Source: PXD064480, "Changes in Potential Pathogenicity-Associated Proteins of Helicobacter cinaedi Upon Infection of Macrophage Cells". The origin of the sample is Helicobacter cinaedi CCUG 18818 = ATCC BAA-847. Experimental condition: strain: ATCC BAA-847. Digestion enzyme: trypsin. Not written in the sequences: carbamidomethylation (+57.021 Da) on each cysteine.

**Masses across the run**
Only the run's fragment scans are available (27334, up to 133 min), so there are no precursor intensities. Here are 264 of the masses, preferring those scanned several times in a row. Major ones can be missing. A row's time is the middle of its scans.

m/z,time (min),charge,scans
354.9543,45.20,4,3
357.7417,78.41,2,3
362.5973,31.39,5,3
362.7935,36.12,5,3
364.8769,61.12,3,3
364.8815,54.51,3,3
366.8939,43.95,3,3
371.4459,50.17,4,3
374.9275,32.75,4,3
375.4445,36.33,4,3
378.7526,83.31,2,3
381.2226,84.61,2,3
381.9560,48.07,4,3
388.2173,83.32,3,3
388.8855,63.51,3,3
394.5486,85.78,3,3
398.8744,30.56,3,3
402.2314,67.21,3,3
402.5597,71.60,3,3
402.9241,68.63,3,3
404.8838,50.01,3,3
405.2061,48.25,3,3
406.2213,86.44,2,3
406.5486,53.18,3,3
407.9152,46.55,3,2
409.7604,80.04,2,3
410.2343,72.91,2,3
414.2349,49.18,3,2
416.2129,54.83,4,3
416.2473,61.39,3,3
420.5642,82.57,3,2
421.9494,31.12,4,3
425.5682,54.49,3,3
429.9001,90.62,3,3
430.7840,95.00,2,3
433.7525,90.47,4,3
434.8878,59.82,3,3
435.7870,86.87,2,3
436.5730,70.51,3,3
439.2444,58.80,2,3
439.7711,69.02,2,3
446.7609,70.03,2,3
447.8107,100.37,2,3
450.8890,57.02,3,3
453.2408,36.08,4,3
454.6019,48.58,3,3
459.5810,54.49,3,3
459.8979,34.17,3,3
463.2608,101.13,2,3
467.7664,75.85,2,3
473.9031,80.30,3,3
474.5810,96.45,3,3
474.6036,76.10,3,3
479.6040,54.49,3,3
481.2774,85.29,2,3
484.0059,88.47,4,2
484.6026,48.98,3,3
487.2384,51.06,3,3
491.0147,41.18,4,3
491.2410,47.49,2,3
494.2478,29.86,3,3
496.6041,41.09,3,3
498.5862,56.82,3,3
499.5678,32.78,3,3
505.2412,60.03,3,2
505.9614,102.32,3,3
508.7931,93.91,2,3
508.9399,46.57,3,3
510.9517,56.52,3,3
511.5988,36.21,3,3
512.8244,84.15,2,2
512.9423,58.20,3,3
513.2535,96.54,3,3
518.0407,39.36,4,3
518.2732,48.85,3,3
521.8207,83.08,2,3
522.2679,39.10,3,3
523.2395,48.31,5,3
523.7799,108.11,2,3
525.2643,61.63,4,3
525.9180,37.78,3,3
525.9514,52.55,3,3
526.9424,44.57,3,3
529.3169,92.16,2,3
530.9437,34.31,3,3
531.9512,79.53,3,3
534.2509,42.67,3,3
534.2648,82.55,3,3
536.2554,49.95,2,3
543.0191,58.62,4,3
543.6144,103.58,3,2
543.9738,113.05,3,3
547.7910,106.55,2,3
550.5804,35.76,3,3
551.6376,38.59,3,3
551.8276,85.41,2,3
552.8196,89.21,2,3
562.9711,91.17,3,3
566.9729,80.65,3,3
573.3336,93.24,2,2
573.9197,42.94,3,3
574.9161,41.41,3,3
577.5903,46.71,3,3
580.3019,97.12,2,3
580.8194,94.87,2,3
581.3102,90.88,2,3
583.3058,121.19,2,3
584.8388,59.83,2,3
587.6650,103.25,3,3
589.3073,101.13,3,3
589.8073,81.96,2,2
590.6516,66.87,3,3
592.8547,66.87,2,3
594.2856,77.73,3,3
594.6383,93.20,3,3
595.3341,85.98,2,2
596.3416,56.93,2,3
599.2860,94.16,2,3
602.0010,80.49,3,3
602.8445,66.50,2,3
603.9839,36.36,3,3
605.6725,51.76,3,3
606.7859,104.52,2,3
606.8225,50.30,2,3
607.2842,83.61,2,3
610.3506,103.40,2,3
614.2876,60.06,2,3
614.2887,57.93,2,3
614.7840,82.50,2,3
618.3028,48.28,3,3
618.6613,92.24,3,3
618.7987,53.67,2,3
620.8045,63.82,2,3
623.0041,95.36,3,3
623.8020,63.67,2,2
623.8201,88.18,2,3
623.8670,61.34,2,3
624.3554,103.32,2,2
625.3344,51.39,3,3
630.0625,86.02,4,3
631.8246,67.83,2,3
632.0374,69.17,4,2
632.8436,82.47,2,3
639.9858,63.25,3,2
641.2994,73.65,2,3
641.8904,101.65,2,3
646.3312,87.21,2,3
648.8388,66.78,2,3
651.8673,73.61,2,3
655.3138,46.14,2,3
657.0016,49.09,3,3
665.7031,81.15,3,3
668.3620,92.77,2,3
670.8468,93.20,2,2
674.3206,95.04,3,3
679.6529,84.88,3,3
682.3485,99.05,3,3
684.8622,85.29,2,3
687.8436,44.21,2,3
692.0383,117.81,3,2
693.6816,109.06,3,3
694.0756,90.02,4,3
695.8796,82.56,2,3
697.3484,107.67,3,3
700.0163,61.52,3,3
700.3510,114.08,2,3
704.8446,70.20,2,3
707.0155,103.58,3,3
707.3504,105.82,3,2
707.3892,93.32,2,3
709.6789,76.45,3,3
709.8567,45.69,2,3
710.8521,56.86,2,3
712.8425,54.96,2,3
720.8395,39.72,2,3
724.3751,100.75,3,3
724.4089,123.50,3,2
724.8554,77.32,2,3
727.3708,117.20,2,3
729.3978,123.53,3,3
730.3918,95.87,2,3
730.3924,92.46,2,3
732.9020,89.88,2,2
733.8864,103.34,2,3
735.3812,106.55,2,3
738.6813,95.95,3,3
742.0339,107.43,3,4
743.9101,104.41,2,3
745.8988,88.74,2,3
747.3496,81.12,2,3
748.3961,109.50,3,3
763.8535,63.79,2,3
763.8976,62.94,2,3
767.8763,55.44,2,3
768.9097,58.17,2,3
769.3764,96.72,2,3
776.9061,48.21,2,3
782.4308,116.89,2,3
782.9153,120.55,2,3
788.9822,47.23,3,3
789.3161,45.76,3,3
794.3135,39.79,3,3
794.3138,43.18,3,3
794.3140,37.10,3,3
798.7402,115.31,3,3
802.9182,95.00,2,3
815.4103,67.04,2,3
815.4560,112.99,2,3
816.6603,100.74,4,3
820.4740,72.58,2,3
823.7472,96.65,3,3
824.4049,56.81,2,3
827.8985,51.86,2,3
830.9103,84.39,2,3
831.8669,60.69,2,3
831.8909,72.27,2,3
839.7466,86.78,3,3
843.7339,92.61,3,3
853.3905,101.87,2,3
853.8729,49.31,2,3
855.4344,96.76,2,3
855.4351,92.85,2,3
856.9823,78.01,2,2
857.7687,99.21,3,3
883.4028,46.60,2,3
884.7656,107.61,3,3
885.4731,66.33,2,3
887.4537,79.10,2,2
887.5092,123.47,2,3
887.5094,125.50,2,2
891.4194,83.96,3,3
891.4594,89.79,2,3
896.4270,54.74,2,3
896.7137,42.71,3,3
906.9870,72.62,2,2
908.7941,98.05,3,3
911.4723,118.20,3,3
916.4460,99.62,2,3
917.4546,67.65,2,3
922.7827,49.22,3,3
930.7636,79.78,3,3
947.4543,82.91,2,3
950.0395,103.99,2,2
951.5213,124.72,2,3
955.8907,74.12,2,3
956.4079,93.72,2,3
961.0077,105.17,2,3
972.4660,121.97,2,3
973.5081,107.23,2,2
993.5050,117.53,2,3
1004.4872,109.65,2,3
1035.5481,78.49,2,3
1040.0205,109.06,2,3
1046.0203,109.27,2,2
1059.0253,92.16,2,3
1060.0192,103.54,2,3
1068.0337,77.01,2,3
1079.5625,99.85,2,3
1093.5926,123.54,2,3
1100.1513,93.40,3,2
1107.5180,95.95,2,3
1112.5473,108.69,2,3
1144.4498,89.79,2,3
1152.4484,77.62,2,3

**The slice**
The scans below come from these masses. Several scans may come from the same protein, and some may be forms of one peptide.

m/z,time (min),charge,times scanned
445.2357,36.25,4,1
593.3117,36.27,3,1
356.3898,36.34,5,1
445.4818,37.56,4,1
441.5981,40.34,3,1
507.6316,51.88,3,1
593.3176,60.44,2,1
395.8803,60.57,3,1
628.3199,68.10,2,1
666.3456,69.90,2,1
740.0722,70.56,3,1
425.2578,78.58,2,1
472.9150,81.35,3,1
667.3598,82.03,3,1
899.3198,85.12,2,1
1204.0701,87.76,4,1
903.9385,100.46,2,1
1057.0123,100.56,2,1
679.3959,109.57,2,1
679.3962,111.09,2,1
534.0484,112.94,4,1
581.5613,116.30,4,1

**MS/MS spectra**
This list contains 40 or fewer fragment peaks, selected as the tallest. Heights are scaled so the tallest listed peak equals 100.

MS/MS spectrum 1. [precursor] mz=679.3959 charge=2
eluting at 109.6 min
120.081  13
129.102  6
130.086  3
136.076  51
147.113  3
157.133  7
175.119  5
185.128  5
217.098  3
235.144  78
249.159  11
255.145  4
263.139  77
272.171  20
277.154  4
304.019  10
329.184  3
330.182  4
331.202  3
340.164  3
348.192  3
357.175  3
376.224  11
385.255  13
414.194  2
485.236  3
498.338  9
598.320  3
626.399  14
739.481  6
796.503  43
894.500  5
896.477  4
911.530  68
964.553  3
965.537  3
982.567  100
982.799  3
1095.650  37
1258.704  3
Ion assignments: y1 +R (175.119) | y2 +P (272.171) | y3 +L (385.255) | y4 +I (498.338) | y5 +Q (626.399) | y6 +L (739.481) | y7 +G (796.503) | y8 +N(+0.98) (911.530) | y9 +A (982.567) | y10 +I (1095.650) | y11 +Y (1258.704) | b2 +VY (263.139) | b3 +I (376.224) | y2-17 (255.145) | y8-17 (894.500) | y9-17 (965.537) | a2 (235.144) | int IA-28 (157.133) | int IA (185.128) | int YI-28 (249.159) | int YI (277.154) | int YIA (348.192) | int IAN(+0.98)G (357.175) | immonium Y (136.076)
First choice: VYIAN(+0.98)GLQILPR - 99%
From: Alanine racemase (alr, A0AAI8MM33)

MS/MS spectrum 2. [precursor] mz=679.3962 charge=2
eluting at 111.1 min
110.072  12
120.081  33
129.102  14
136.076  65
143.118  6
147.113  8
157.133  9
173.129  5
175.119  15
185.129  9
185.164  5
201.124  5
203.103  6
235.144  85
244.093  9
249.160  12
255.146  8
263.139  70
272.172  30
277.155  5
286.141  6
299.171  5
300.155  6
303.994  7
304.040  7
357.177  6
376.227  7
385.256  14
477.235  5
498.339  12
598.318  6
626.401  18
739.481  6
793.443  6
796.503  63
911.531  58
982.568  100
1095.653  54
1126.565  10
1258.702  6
The same precursor as scan 1, but 2 min later. The peaks in common include scan 1's y3, y4, y5, y6, y7, y8, y9 and y10.
Ion assignments: y1 +R (175.119) | y2 +P (272.172) | y3 +L (385.256) | y4 +I (498.339) | y5 +Q (626.401) | y6 +L (739.481) | y7 +G (796.503) | y8 +N(+0.98) (911.531) | y9 +A (982.568) | y10 +I (1095.653) | b2 +VY (263.139) | b3 +I (376.227) | y2-17 (255.146) | a2 (235.144) | int IA-28 (157.133) | int IA (185.129) | int AN(+0.98)G (244.093) | int YI-28 (249.160) | int YI (277.155) | int N(+0.98)GL (286.141) | int GLQ (299.171) | int IAN(+0.98) (300.155) | int IAN(+0.98)G (357.177) | immonium Y (136.076)
First choice: VYIAN(+0.98)GLQILPR - 99%
From: Alanine racemase (alr, A0AAI8MM33)

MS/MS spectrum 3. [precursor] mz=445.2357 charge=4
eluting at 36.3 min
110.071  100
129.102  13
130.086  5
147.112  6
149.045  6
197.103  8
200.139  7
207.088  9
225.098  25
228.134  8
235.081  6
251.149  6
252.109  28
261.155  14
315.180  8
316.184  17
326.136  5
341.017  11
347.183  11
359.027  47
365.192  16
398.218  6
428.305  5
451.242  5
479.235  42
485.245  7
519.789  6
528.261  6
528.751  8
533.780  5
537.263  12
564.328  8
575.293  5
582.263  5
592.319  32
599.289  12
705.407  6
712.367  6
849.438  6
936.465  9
Ion assignments: y1 +K (147.112) | y2 +N (261.155) | y3 +H (398.218) | y4 +S (485.245) | y5 +N (599.289) | y6 +I (712.367) | y7 +H (849.438) | y8 +S (936.465) | y9^2 +H (537.263) | b2 +HN (252.109) | b3 +L (365.192) | b4 +N (479.235) | b5 +L (592.319) | b6 +I (705.407) | b9^2 +HSH (533.780) | y1-18 (129.102) | y1-17 (130.086) | y5-17 (582.263) | y9-18^2 (528.261) | y9-17^2 (528.751) | b2-17 (235.081) | b3-18 (347.183) | b5-17 (575.293) | a4 (451.242) | a5 (564.328) | int HS-28 (197.103) | int NL-28 (200.139) | int HS-18 (207.088) | int HS (225.098) | int NL (228.134) | int IH (251.149) | immonium H (110.071)
First choice: HNLNLIHSHINSHNK - 99%
From: Alanine racemase (alr, A0AAI8MM33)

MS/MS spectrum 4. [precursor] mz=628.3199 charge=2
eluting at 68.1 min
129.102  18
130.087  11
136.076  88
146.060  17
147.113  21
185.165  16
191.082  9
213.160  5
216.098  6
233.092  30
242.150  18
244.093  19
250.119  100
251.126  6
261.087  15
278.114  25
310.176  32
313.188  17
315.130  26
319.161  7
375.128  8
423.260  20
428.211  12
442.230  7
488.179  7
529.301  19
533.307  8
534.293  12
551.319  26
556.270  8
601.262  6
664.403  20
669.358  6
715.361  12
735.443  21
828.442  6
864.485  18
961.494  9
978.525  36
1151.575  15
Ion assignments: y1 +K (147.113) | y2 +Y (310.176) | y3 +I (423.260) | y4 +Q (551.319) | y5 +I (664.403) | y6 +A (735.443) | y7 +E (864.485) | y8 +N (978.525) | b2 +NY (278.114) | y1-18 (129.102) | y1-17 (130.087) | y4-18 (533.307) | y4-17 (534.293) | y8-17 (961.494) | b2-17 (261.087) | b3-17 (375.128) | a2 (250.119) | int NE-28 (216.098) | int IQ (242.150) | int NE (244.093) | int AIQ (313.188) | int NEA (315.130) | int NEAI (428.211) | int EAIQ (442.230) | immonium Y (136.076)
First choice: NYNEAIQIYK - 99%
From: Alanine racemase (alr, A0AAI8MM33)

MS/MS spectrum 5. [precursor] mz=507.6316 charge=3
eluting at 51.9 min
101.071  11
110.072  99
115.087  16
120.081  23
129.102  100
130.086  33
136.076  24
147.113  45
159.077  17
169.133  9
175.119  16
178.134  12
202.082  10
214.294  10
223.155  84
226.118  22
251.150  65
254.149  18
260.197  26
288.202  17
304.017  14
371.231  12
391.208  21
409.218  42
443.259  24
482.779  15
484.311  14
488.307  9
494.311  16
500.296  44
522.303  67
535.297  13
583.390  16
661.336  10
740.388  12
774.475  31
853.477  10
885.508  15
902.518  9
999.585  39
Ion assignments: y1 +K (147.113) | y2 +L (260.197) | y4 +VE (488.307) | y7 +GTK (774.475) | y9 +PQ (999.585) | y9^2 (500.296) | b2 +HI (251.150) | b4 +SA (409.218) | b5 +L (522.303) | y1-18 (129.102) | y1-17 (130.086) | y3-18 (371.231) | y8-17 (885.508) | y8-17^2 (443.259) | b4-18 (391.208) | a2 (223.155) | a5 (494.311) | int SA (159.077) | int PQ (226.118) | immonium Q (101.071) | immonium H (110.072)
First choice: HISALPQGTKVELK - 99%
From: Alanine racemase (alr, A0AAI8MM33)

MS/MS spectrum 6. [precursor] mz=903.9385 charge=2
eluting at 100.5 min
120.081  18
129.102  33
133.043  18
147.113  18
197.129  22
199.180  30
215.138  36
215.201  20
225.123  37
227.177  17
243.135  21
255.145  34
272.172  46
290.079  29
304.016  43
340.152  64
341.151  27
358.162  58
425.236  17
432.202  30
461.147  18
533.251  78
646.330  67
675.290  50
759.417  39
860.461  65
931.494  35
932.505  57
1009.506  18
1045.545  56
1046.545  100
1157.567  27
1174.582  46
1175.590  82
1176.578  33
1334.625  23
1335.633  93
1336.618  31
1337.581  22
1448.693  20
Ion assignments: nothing assigned
First choice: no reliable match
A peptide near this m/z would explain some peaks: ELDLCENATLITCPR (2+, m/z 902.93): b2 (243.135) | y2 (272.172) | b3 (358.162) | y3 (432.202) | y4 (533.251) | y5 (646.330) | y6 (759.417) | y7 (860.461) | y9 (1045.545) | y10 (1174.582) | y11 (1334.625)

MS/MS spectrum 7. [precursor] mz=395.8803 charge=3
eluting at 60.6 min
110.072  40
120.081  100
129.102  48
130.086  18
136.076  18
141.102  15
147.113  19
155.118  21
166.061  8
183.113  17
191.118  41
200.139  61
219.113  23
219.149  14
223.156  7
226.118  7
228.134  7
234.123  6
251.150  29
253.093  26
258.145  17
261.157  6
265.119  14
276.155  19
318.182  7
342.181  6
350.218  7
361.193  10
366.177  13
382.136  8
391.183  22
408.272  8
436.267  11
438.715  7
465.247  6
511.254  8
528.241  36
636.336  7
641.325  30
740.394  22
Ion assignments: y1 +K (147.113) | y2 +E (276.155) | y3 +D (391.183) | y4 +H (528.241) | y5 +I (641.325) | y6 +V (740.394) | b2 +NI (228.134) | y1-18 (129.102) | y1-17 (130.086) | y2-18 (258.145) | b9-18^2 (511.254) | a2 (200.139) | int AF-28 (191.118) | int AF (219.113) | int IH-28 (223.156) | int IH (251.150) | int HD (253.093) | int AFV (318.182) | int VIH (350.218) | int IHD (366.177) | int HDE (382.136) | int VIHD (465.247) | immonium H (110.072) | immonium F (120.081)
First choice: NIAFVIHDEK - 99%
From: Alanine racemase (alr, A0AAI8MM33)

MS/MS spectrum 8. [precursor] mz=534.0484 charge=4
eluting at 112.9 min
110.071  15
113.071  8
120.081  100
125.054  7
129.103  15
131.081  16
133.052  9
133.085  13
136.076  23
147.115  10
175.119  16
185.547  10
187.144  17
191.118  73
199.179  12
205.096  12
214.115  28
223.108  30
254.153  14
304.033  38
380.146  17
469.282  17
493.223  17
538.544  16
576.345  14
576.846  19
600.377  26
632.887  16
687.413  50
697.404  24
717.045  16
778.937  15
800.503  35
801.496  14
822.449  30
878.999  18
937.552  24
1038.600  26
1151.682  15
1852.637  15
Ion assignments: y1 +R (175.119) | y5 (600.377) | y6 +S (687.413) | y7 +L (800.503) | y8 +H (937.552) | y8^2 (469.282) | y9 +T (1038.600) | y10 +L (1151.682) | y10^2 (576.345) | y11^2 +I (632.887) | y12^2 +E (697.404) | y13^2 +Y (778.937) | y14^2 +S (822.449) | y15^2 +I (878.999) | a2 (191.118) | int FG (205.096) | int SYE (380.146) | int ISYE (493.223) | immonium H (110.071) | immonium F (120.081) | immonium Y (136.076) | y10^2 isotope (576.846)
First choice: AFGTISYEILTHLSPSIKR - 99%
From: Alanine racemase (alr, A0AAI8MM33)

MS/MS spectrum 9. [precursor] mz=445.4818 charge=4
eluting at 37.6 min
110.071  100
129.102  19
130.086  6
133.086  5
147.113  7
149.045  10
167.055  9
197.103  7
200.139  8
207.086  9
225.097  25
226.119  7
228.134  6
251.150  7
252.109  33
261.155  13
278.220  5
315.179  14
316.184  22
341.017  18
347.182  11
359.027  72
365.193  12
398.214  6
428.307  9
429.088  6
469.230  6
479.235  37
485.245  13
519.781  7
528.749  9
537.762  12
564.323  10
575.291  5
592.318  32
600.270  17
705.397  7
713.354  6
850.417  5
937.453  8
Compared with scan 3, this peptide measures about 0.98 Da heavier. The peaks in common include that scan's b3, b4, b5, b6, y1, y2, y3 and y4. Moved by the same mass, divided by the ion's charge: that scan's y5 to 600.270, y6 to 713.354, y7 to 850.417, y8 to 937.453, y9^2 to 537.762.
Ion assignments: y1 +K (147.113) | y2 +N (261.155) | y3 +H (398.214) | y4 +S (485.245) | y5 +N(+0.98) (600.270) | y6 +I (713.354) | y7 +H (850.417) | y8 +S (937.453) | y8^2 (469.230) | y9^2 +H (537.762) | b2 +HN (252.109) | b3 +L (365.193) | b4 +N (479.235) | b5 +L (592.318) | b6 +I (705.397) | y1-18 (129.102) | y1-17 (130.086) | y9-18^2 (528.749) | b3-18 (347.182) | b5-17 (575.291) | a5 (564.323) | int HS-28 (197.103) | int NL-28 (200.139) | int HS-18 (207.086) | int HS (225.097) | int NL (228.134) | int IH (251.150) | immonium H (110.071)
First choice: HNLNLIHSHIN(+0.98)SHNK - 99%
From: Alanine racemase (alr, A0AAI8MM33)

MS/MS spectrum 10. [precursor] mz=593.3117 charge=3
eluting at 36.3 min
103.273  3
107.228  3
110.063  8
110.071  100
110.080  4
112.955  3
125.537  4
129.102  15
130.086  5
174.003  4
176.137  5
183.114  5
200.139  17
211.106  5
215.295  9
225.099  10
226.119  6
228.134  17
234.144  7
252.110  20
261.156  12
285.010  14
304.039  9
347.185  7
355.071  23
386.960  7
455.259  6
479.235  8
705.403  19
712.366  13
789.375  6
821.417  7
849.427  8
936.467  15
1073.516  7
Same neutral mass as scan 3, in a different charge state and at about the same time. The peaks in common include scan 3's b2, b4, b6, y2, y6, y7 and y8.
Ion assignments: y2 +NK (261.156) | y6 (712.366) | y7 +H (849.427) | y8 +S (936.467) | y9 +H (1073.516) | b2 +HN (252.110) | b4 +LN (479.235) | b6 +LI (705.403) | y1-18 (129.102) | y1-17 (130.086) | b3-18 (347.185) | int NL-28 (200.139) | int HS (225.099) | int NL (228.134) | int NLNL (455.259) | immonium H (110.071)
First choice: HNLNLIHSHINSHNK - 99%
From: Alanine racemase (alr, A0AAI8MM33)

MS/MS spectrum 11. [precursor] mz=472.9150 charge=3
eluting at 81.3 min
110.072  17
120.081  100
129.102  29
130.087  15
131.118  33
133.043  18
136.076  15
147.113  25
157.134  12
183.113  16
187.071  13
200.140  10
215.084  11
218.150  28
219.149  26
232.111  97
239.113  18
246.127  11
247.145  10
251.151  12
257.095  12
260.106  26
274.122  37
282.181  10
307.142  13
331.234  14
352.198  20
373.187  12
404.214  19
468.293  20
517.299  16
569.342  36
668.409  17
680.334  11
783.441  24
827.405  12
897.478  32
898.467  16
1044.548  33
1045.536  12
Ion assignments: y1 +K (147.113) | y2 +A (218.150) | y3 +L (331.234) | y4 +H (468.293) | y5 +T (569.342) | y6 +V (668.409) | y7 +D (783.441) | y8 +N (897.478) | y9 +F (1044.548) | b2 +IC (274.122) | b3 +V (373.187) | y1-18 (129.102) | y1-17 (130.087) | y2-18 (200.140) | a2 (246.127) | int VF-28 (219.149) | int CV-28 (232.111) | int TH (239.113) | int VF (247.145) | int HL (251.151) | int CV (260.106) | int THL (352.198) | immonium H (110.072) | immonium F (120.081) | immonium C(cam) (133.043)
First choice: ICVFNDVTHLAK - 99%
From: Alanine racemase (alr, A0AAI8MM33)

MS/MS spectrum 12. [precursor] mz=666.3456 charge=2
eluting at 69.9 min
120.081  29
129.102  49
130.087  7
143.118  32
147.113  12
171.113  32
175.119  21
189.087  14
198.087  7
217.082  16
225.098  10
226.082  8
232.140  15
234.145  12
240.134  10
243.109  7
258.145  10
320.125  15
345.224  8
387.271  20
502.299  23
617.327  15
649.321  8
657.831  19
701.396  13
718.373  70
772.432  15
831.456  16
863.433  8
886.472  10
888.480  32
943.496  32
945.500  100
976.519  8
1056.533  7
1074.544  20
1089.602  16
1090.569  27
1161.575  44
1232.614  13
Ion assignments: y1 +R (175.119) | y3 +LV (387.271) | y4 +D (502.299) | y5 +D (617.327) | y6 +T (718.373) | y7 +I (831.456) | y8 +G (888.480) | y9 +G (945.500) | y10 +E (1074.544) | y11 +S (1161.575) | y12 +A (1232.614) | b2 +VA (171.113) | b3 +S (258.145) | y10-18 (1056.533) | b3-18 (240.134) | a2 (143.118) | prec-17^2 (657.831) | int SE-28 (189.087) | int SE (217.082)
First choice: VASEGGITDDLVR - 99%
From: Alanine racemase (alr, A0AAI8MM33)

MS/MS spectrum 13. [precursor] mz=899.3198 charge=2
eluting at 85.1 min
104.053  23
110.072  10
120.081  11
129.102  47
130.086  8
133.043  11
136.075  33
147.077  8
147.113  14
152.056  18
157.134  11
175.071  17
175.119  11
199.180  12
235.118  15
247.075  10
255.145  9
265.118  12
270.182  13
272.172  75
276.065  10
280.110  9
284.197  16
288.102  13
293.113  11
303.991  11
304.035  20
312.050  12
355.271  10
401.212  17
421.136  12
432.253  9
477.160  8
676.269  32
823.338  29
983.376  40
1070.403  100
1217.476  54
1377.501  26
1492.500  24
Ion assignments: y1 +R (175.119) | y2 +P (272.172) | y3 +E (401.212) | y5 +CD (676.269) | y6 +F (823.338) | y7 +C (983.376) | y8 +S (1070.403) | y9 +F (1217.476) | y10 +C (1377.501) | b2 +SS (175.071) | b4 +MD (421.136) | y2-17 (255.145) | b3-18 (288.102) | a2 (147.077) | int MD (247.075) | int DC (276.065) | immonium M (104.053) | immonium F (120.081) | immonium C(cam) (133.043)
First choice: SSMDCFSCFCDEPR - 99%
From: Alanine racemase (alr, A0AAI8MM33)

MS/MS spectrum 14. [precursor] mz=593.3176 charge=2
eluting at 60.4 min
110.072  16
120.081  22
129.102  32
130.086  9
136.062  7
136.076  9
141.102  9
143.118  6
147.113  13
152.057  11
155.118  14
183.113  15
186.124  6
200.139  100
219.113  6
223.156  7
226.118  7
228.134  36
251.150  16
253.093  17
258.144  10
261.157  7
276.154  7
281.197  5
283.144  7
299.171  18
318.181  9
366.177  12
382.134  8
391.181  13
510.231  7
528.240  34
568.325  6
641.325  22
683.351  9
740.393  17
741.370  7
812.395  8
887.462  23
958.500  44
Same neutral mass as scan 7, in a different charge state and at about the same time. Shared peaks include scan 7's b2, y1, y2, y3, y4, y5 and y6.
Ion assignments: y1 +K (147.113) | y2 +E (276.154) | y3 +D (391.181) | y4 +H (528.240) | y5 +I (641.325) | y6 +V (740.393) | y7 +F (887.462) | y8 +A (958.500) | b2 +NI (228.134) | b3 +A (299.171) | y1-18 (129.102) | y1-17 (130.086) | y2-18 (258.144) | y4-18 (510.231) | a2 (200.139) | int AF (219.113) | int IH-28 (223.156) | int IH (251.150) | int HD (253.093) | int AFV (318.181) | int IHD (366.177) | int HDE (382.134) | immonium H (110.072) | immonium F (120.081)
First choice: NIAFVIHDEK - 99%
From: Alanine racemase (alr, A0AAI8MM33)

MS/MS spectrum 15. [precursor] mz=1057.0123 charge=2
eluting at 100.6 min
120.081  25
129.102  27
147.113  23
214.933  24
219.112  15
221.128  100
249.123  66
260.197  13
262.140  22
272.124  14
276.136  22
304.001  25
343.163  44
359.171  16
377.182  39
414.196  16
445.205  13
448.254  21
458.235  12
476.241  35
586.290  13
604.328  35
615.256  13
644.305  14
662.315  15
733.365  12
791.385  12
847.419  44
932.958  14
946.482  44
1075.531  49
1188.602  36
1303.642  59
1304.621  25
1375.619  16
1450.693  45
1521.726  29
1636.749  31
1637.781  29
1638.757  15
Ion assignments: nothing assigned
First choice: no peptide assigned

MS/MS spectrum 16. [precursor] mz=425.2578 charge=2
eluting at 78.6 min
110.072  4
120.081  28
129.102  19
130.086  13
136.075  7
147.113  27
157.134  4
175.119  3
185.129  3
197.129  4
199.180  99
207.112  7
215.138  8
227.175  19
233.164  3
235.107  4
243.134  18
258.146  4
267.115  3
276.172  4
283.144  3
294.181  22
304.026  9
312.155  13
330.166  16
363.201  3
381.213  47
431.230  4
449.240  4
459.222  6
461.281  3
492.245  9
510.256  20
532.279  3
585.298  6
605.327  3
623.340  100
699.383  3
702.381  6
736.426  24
Ion assignments: y1 +K (147.113) | y2 +F (294.181) | y3 +S (381.213) | y4 +E (510.256) | y5 +L (623.340) | y6 +I (736.426) | b2 +LI (227.175) | y1-18 (129.102) | y1-17 (130.086) | y2-18 (276.172) | y3-18 (363.201) | y4-18 (492.245) | y5-18 (605.327) | a2 (199.180) | int SF-28 (207.112) | int LE-28 (215.138) | int SF (235.107) | int LE (243.134) | int LES-18 (312.155) | int LES (330.166) | immonium F (120.081)
First choice: LILESFK - 99%
From: 3-deoxy-D-manno-octulosonic acid transferase (HCBAA847_0272, A0AAI8MM89)

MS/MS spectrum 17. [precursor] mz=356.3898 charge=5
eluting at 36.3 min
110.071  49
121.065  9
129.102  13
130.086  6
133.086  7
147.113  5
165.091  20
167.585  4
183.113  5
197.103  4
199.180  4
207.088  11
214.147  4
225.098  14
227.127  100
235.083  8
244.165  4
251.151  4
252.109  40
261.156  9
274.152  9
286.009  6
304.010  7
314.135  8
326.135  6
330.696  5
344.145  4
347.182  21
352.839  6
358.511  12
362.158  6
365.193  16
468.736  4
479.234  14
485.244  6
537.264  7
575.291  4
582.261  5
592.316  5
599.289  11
The same neutral mass as scan 10, at another charge and at about the same time. Recurring here: scan 10's b2, b4 and y2.
Ion assignments: y1 +K (147.113) | y2 +N (261.156) | y4 +SH (485.244) | y5 +N (599.289) | y8^2 +SHI (468.736) | y9^2 +H (537.264) | y9^3 (358.511) | b2 +HN (252.109) | b3 +L (365.193) | b4 +N (479.234) | b5 +L (592.316) | y1-18 (129.102) | y1-17 (130.086) | y5-17 (582.261) | b2-17 (235.083) | b3-18 (347.182) | b5-17 (575.291) | int HS-28 (197.103) | int HS-18 (207.088) | int HS (225.098) | int IH (251.151) | int HSH-18 (344.145) | int HSH (362.158) | immonium H (110.071)
First choice: HNLNLIHSHINSHNK - 99%
From: Alanine racemase (alr, A0AAI8MM33)

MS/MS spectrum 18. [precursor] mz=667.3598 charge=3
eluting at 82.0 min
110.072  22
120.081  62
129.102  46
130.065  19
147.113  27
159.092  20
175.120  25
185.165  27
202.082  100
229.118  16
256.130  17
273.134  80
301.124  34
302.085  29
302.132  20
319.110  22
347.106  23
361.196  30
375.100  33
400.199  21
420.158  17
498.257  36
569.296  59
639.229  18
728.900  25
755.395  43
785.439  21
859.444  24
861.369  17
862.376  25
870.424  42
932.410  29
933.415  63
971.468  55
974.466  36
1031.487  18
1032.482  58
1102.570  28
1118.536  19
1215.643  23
Ion assignments: y1 +K (147.113) | y8 (859.444) | y9 +D (974.466) | y10 +K (1102.570) | y11 +L (1215.643) | y14^2 +AAV (728.900) | y15^2 +I (785.439) | b2 +SN (202.082) | b17^2 (870.424) | y1-18 (129.102) | immonium H (110.072)
First choice: SNVEIAAVLKDNAYGHGLK at M+1 - 99%
From: Alanine racemase (alr, A0AAI8MM33)

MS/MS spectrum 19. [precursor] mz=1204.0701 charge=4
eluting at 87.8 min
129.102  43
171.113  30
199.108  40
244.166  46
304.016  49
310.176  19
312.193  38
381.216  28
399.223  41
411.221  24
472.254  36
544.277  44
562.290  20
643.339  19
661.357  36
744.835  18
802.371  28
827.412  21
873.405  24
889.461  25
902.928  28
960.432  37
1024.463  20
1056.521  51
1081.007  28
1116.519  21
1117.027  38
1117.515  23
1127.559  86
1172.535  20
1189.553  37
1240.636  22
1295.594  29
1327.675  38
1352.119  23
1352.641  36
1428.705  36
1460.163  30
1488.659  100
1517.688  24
Ion assignments: nothing assigned
First choice: no confident match

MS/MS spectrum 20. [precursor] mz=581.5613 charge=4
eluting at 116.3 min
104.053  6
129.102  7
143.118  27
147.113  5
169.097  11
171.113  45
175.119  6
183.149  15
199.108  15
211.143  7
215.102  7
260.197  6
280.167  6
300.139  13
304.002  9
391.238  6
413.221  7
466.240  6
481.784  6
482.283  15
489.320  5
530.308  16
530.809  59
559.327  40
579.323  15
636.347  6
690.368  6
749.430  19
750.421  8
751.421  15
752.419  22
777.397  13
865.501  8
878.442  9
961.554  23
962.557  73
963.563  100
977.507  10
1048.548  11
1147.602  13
Ion assignments: nothing assigned
First choice: no peptide assigned

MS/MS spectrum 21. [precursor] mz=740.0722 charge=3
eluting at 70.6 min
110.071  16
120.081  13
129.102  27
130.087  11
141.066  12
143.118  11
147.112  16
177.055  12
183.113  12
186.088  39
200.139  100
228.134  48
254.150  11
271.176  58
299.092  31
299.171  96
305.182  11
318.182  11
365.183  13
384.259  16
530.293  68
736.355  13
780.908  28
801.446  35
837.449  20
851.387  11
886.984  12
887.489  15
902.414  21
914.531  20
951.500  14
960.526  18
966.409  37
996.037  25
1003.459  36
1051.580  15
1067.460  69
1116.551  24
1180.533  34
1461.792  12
Against scan 14, this peptide measures about 1032.57 Da heavier. Recurring here: that scan's b2, b3 and y1.
Ion assignments: y1 +K (147.112) | y3 +GT (305.182) | y5 +PQ (530.293) | y8 +SAL (801.446) | y9 +I (914.531) | y10 +H (1051.580) | y14^2 (780.908) | y15^2 +I (837.449) | y16^2 +V (886.984) | y17^2 +F (960.526) | y18^2 +A (996.037) | b2 +NI (228.134) | b3 +A (299.171) | y1-18 (129.102) | y1-17 (130.087) | a2 (200.139) | a3 (271.176) | int QG (186.088) | int AFV (318.182) | immonium H (110.071) | immonium F (120.081) | y16^2 isotope (887.489)
First choice: NIAFVIHDEKHISALPQGTK - 99%
From: Alanine racemase (alr, A0AAI8MM33)

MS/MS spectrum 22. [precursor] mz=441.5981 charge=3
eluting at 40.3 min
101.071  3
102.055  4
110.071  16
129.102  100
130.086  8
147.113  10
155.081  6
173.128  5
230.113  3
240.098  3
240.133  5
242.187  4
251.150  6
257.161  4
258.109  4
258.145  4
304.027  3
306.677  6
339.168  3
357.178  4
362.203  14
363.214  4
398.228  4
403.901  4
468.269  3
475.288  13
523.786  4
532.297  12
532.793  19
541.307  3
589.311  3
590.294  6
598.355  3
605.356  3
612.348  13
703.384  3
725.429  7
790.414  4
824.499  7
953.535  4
Ion assignments: y1 +K (147.113) | y3 +SQ (362.203) | y4 +L (475.288) | y5 +H (612.348) | y5^2 (306.677) | y6 +L (725.429) | y6^2 (363.214) | y7 +V (824.499) | y8 +E (953.535) | y9^2 +Q (541.307) | y10^2 +K (605.356) | y10^3 (403.901) | b2 +LK (242.187) | b5 +QEV (598.355) | y1-18 (129.102) | y1-17 (130.086) | y2-18 (257.161) | y2-17 (258.145) | y8-18^2 (468.269) | y9-18^2 (532.297) | y9-17^2 (532.793) | int QE-28 (230.113) | int QE-18 (240.098) | int LH (251.150) | int QE (258.109) | int QEV-18 (339.168) | int QEV (357.178) | immonium Q (101.071) | immonium E (102.055) | immonium H (110.071)
First choice: LKQEVLHLSQK - 99%
From: Alanine racemase (alr, A0AAI8MM33)

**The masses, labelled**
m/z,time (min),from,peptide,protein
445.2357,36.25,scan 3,HNLNLIHSHINSHNK,alr
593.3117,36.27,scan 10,HNLNLIHSHINSHNK,alr
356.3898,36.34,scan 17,HNLNLIHSHINSHNK,alr
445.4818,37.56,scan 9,HNLNLIHSHIN(+0.98)SHNK,alr
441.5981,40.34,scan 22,LKQEVLHLSQK,alr
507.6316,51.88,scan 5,HISALPQGTKVELK,alr
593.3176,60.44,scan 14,NIAFVIHDEK,alr
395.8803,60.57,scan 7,NIAFVIHDEK,alr
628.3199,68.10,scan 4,NYNEAIQIYK,alr
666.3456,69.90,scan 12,VASEGGITDDLVR,alr
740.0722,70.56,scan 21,NIAFVIHDEKHISALPQGTK,alr
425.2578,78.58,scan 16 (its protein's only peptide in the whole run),LILESFK,3-deoxy-D-manno-octulosonic acid transferase (A0AAI8MM89) (rests on one peptide)
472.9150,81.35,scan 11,ICVFNDVTHLAK,alr
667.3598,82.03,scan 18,SNVEIAAVLKDNAYGHGLK at M+1,alr
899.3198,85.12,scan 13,SSMDCFSCFCDEPR,alr
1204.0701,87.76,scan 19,not assigned,-
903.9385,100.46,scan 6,not assigned,-
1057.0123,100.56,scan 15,not assigned,-
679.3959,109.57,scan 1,VYIAN(+0.98)GLQILPR,alr
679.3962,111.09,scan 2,VYIAN(+0.98)GLQILPR,alr
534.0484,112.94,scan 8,AFGTISYEILTHLSPSIKR,alr
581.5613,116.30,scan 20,not assigned,-

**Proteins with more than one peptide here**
- Scans 1, 2, 3, 4, 5, 7, 8, 9, 10, 11, 12, 13, 14, 17, 18, 21 and 22: 12 peptides of Alanine racemase (alr, A0AAI8MM33). These scans cover residues 13-46, 64-73, 92-115, 171-181, 200-212 and 289-345 of its 348 residues.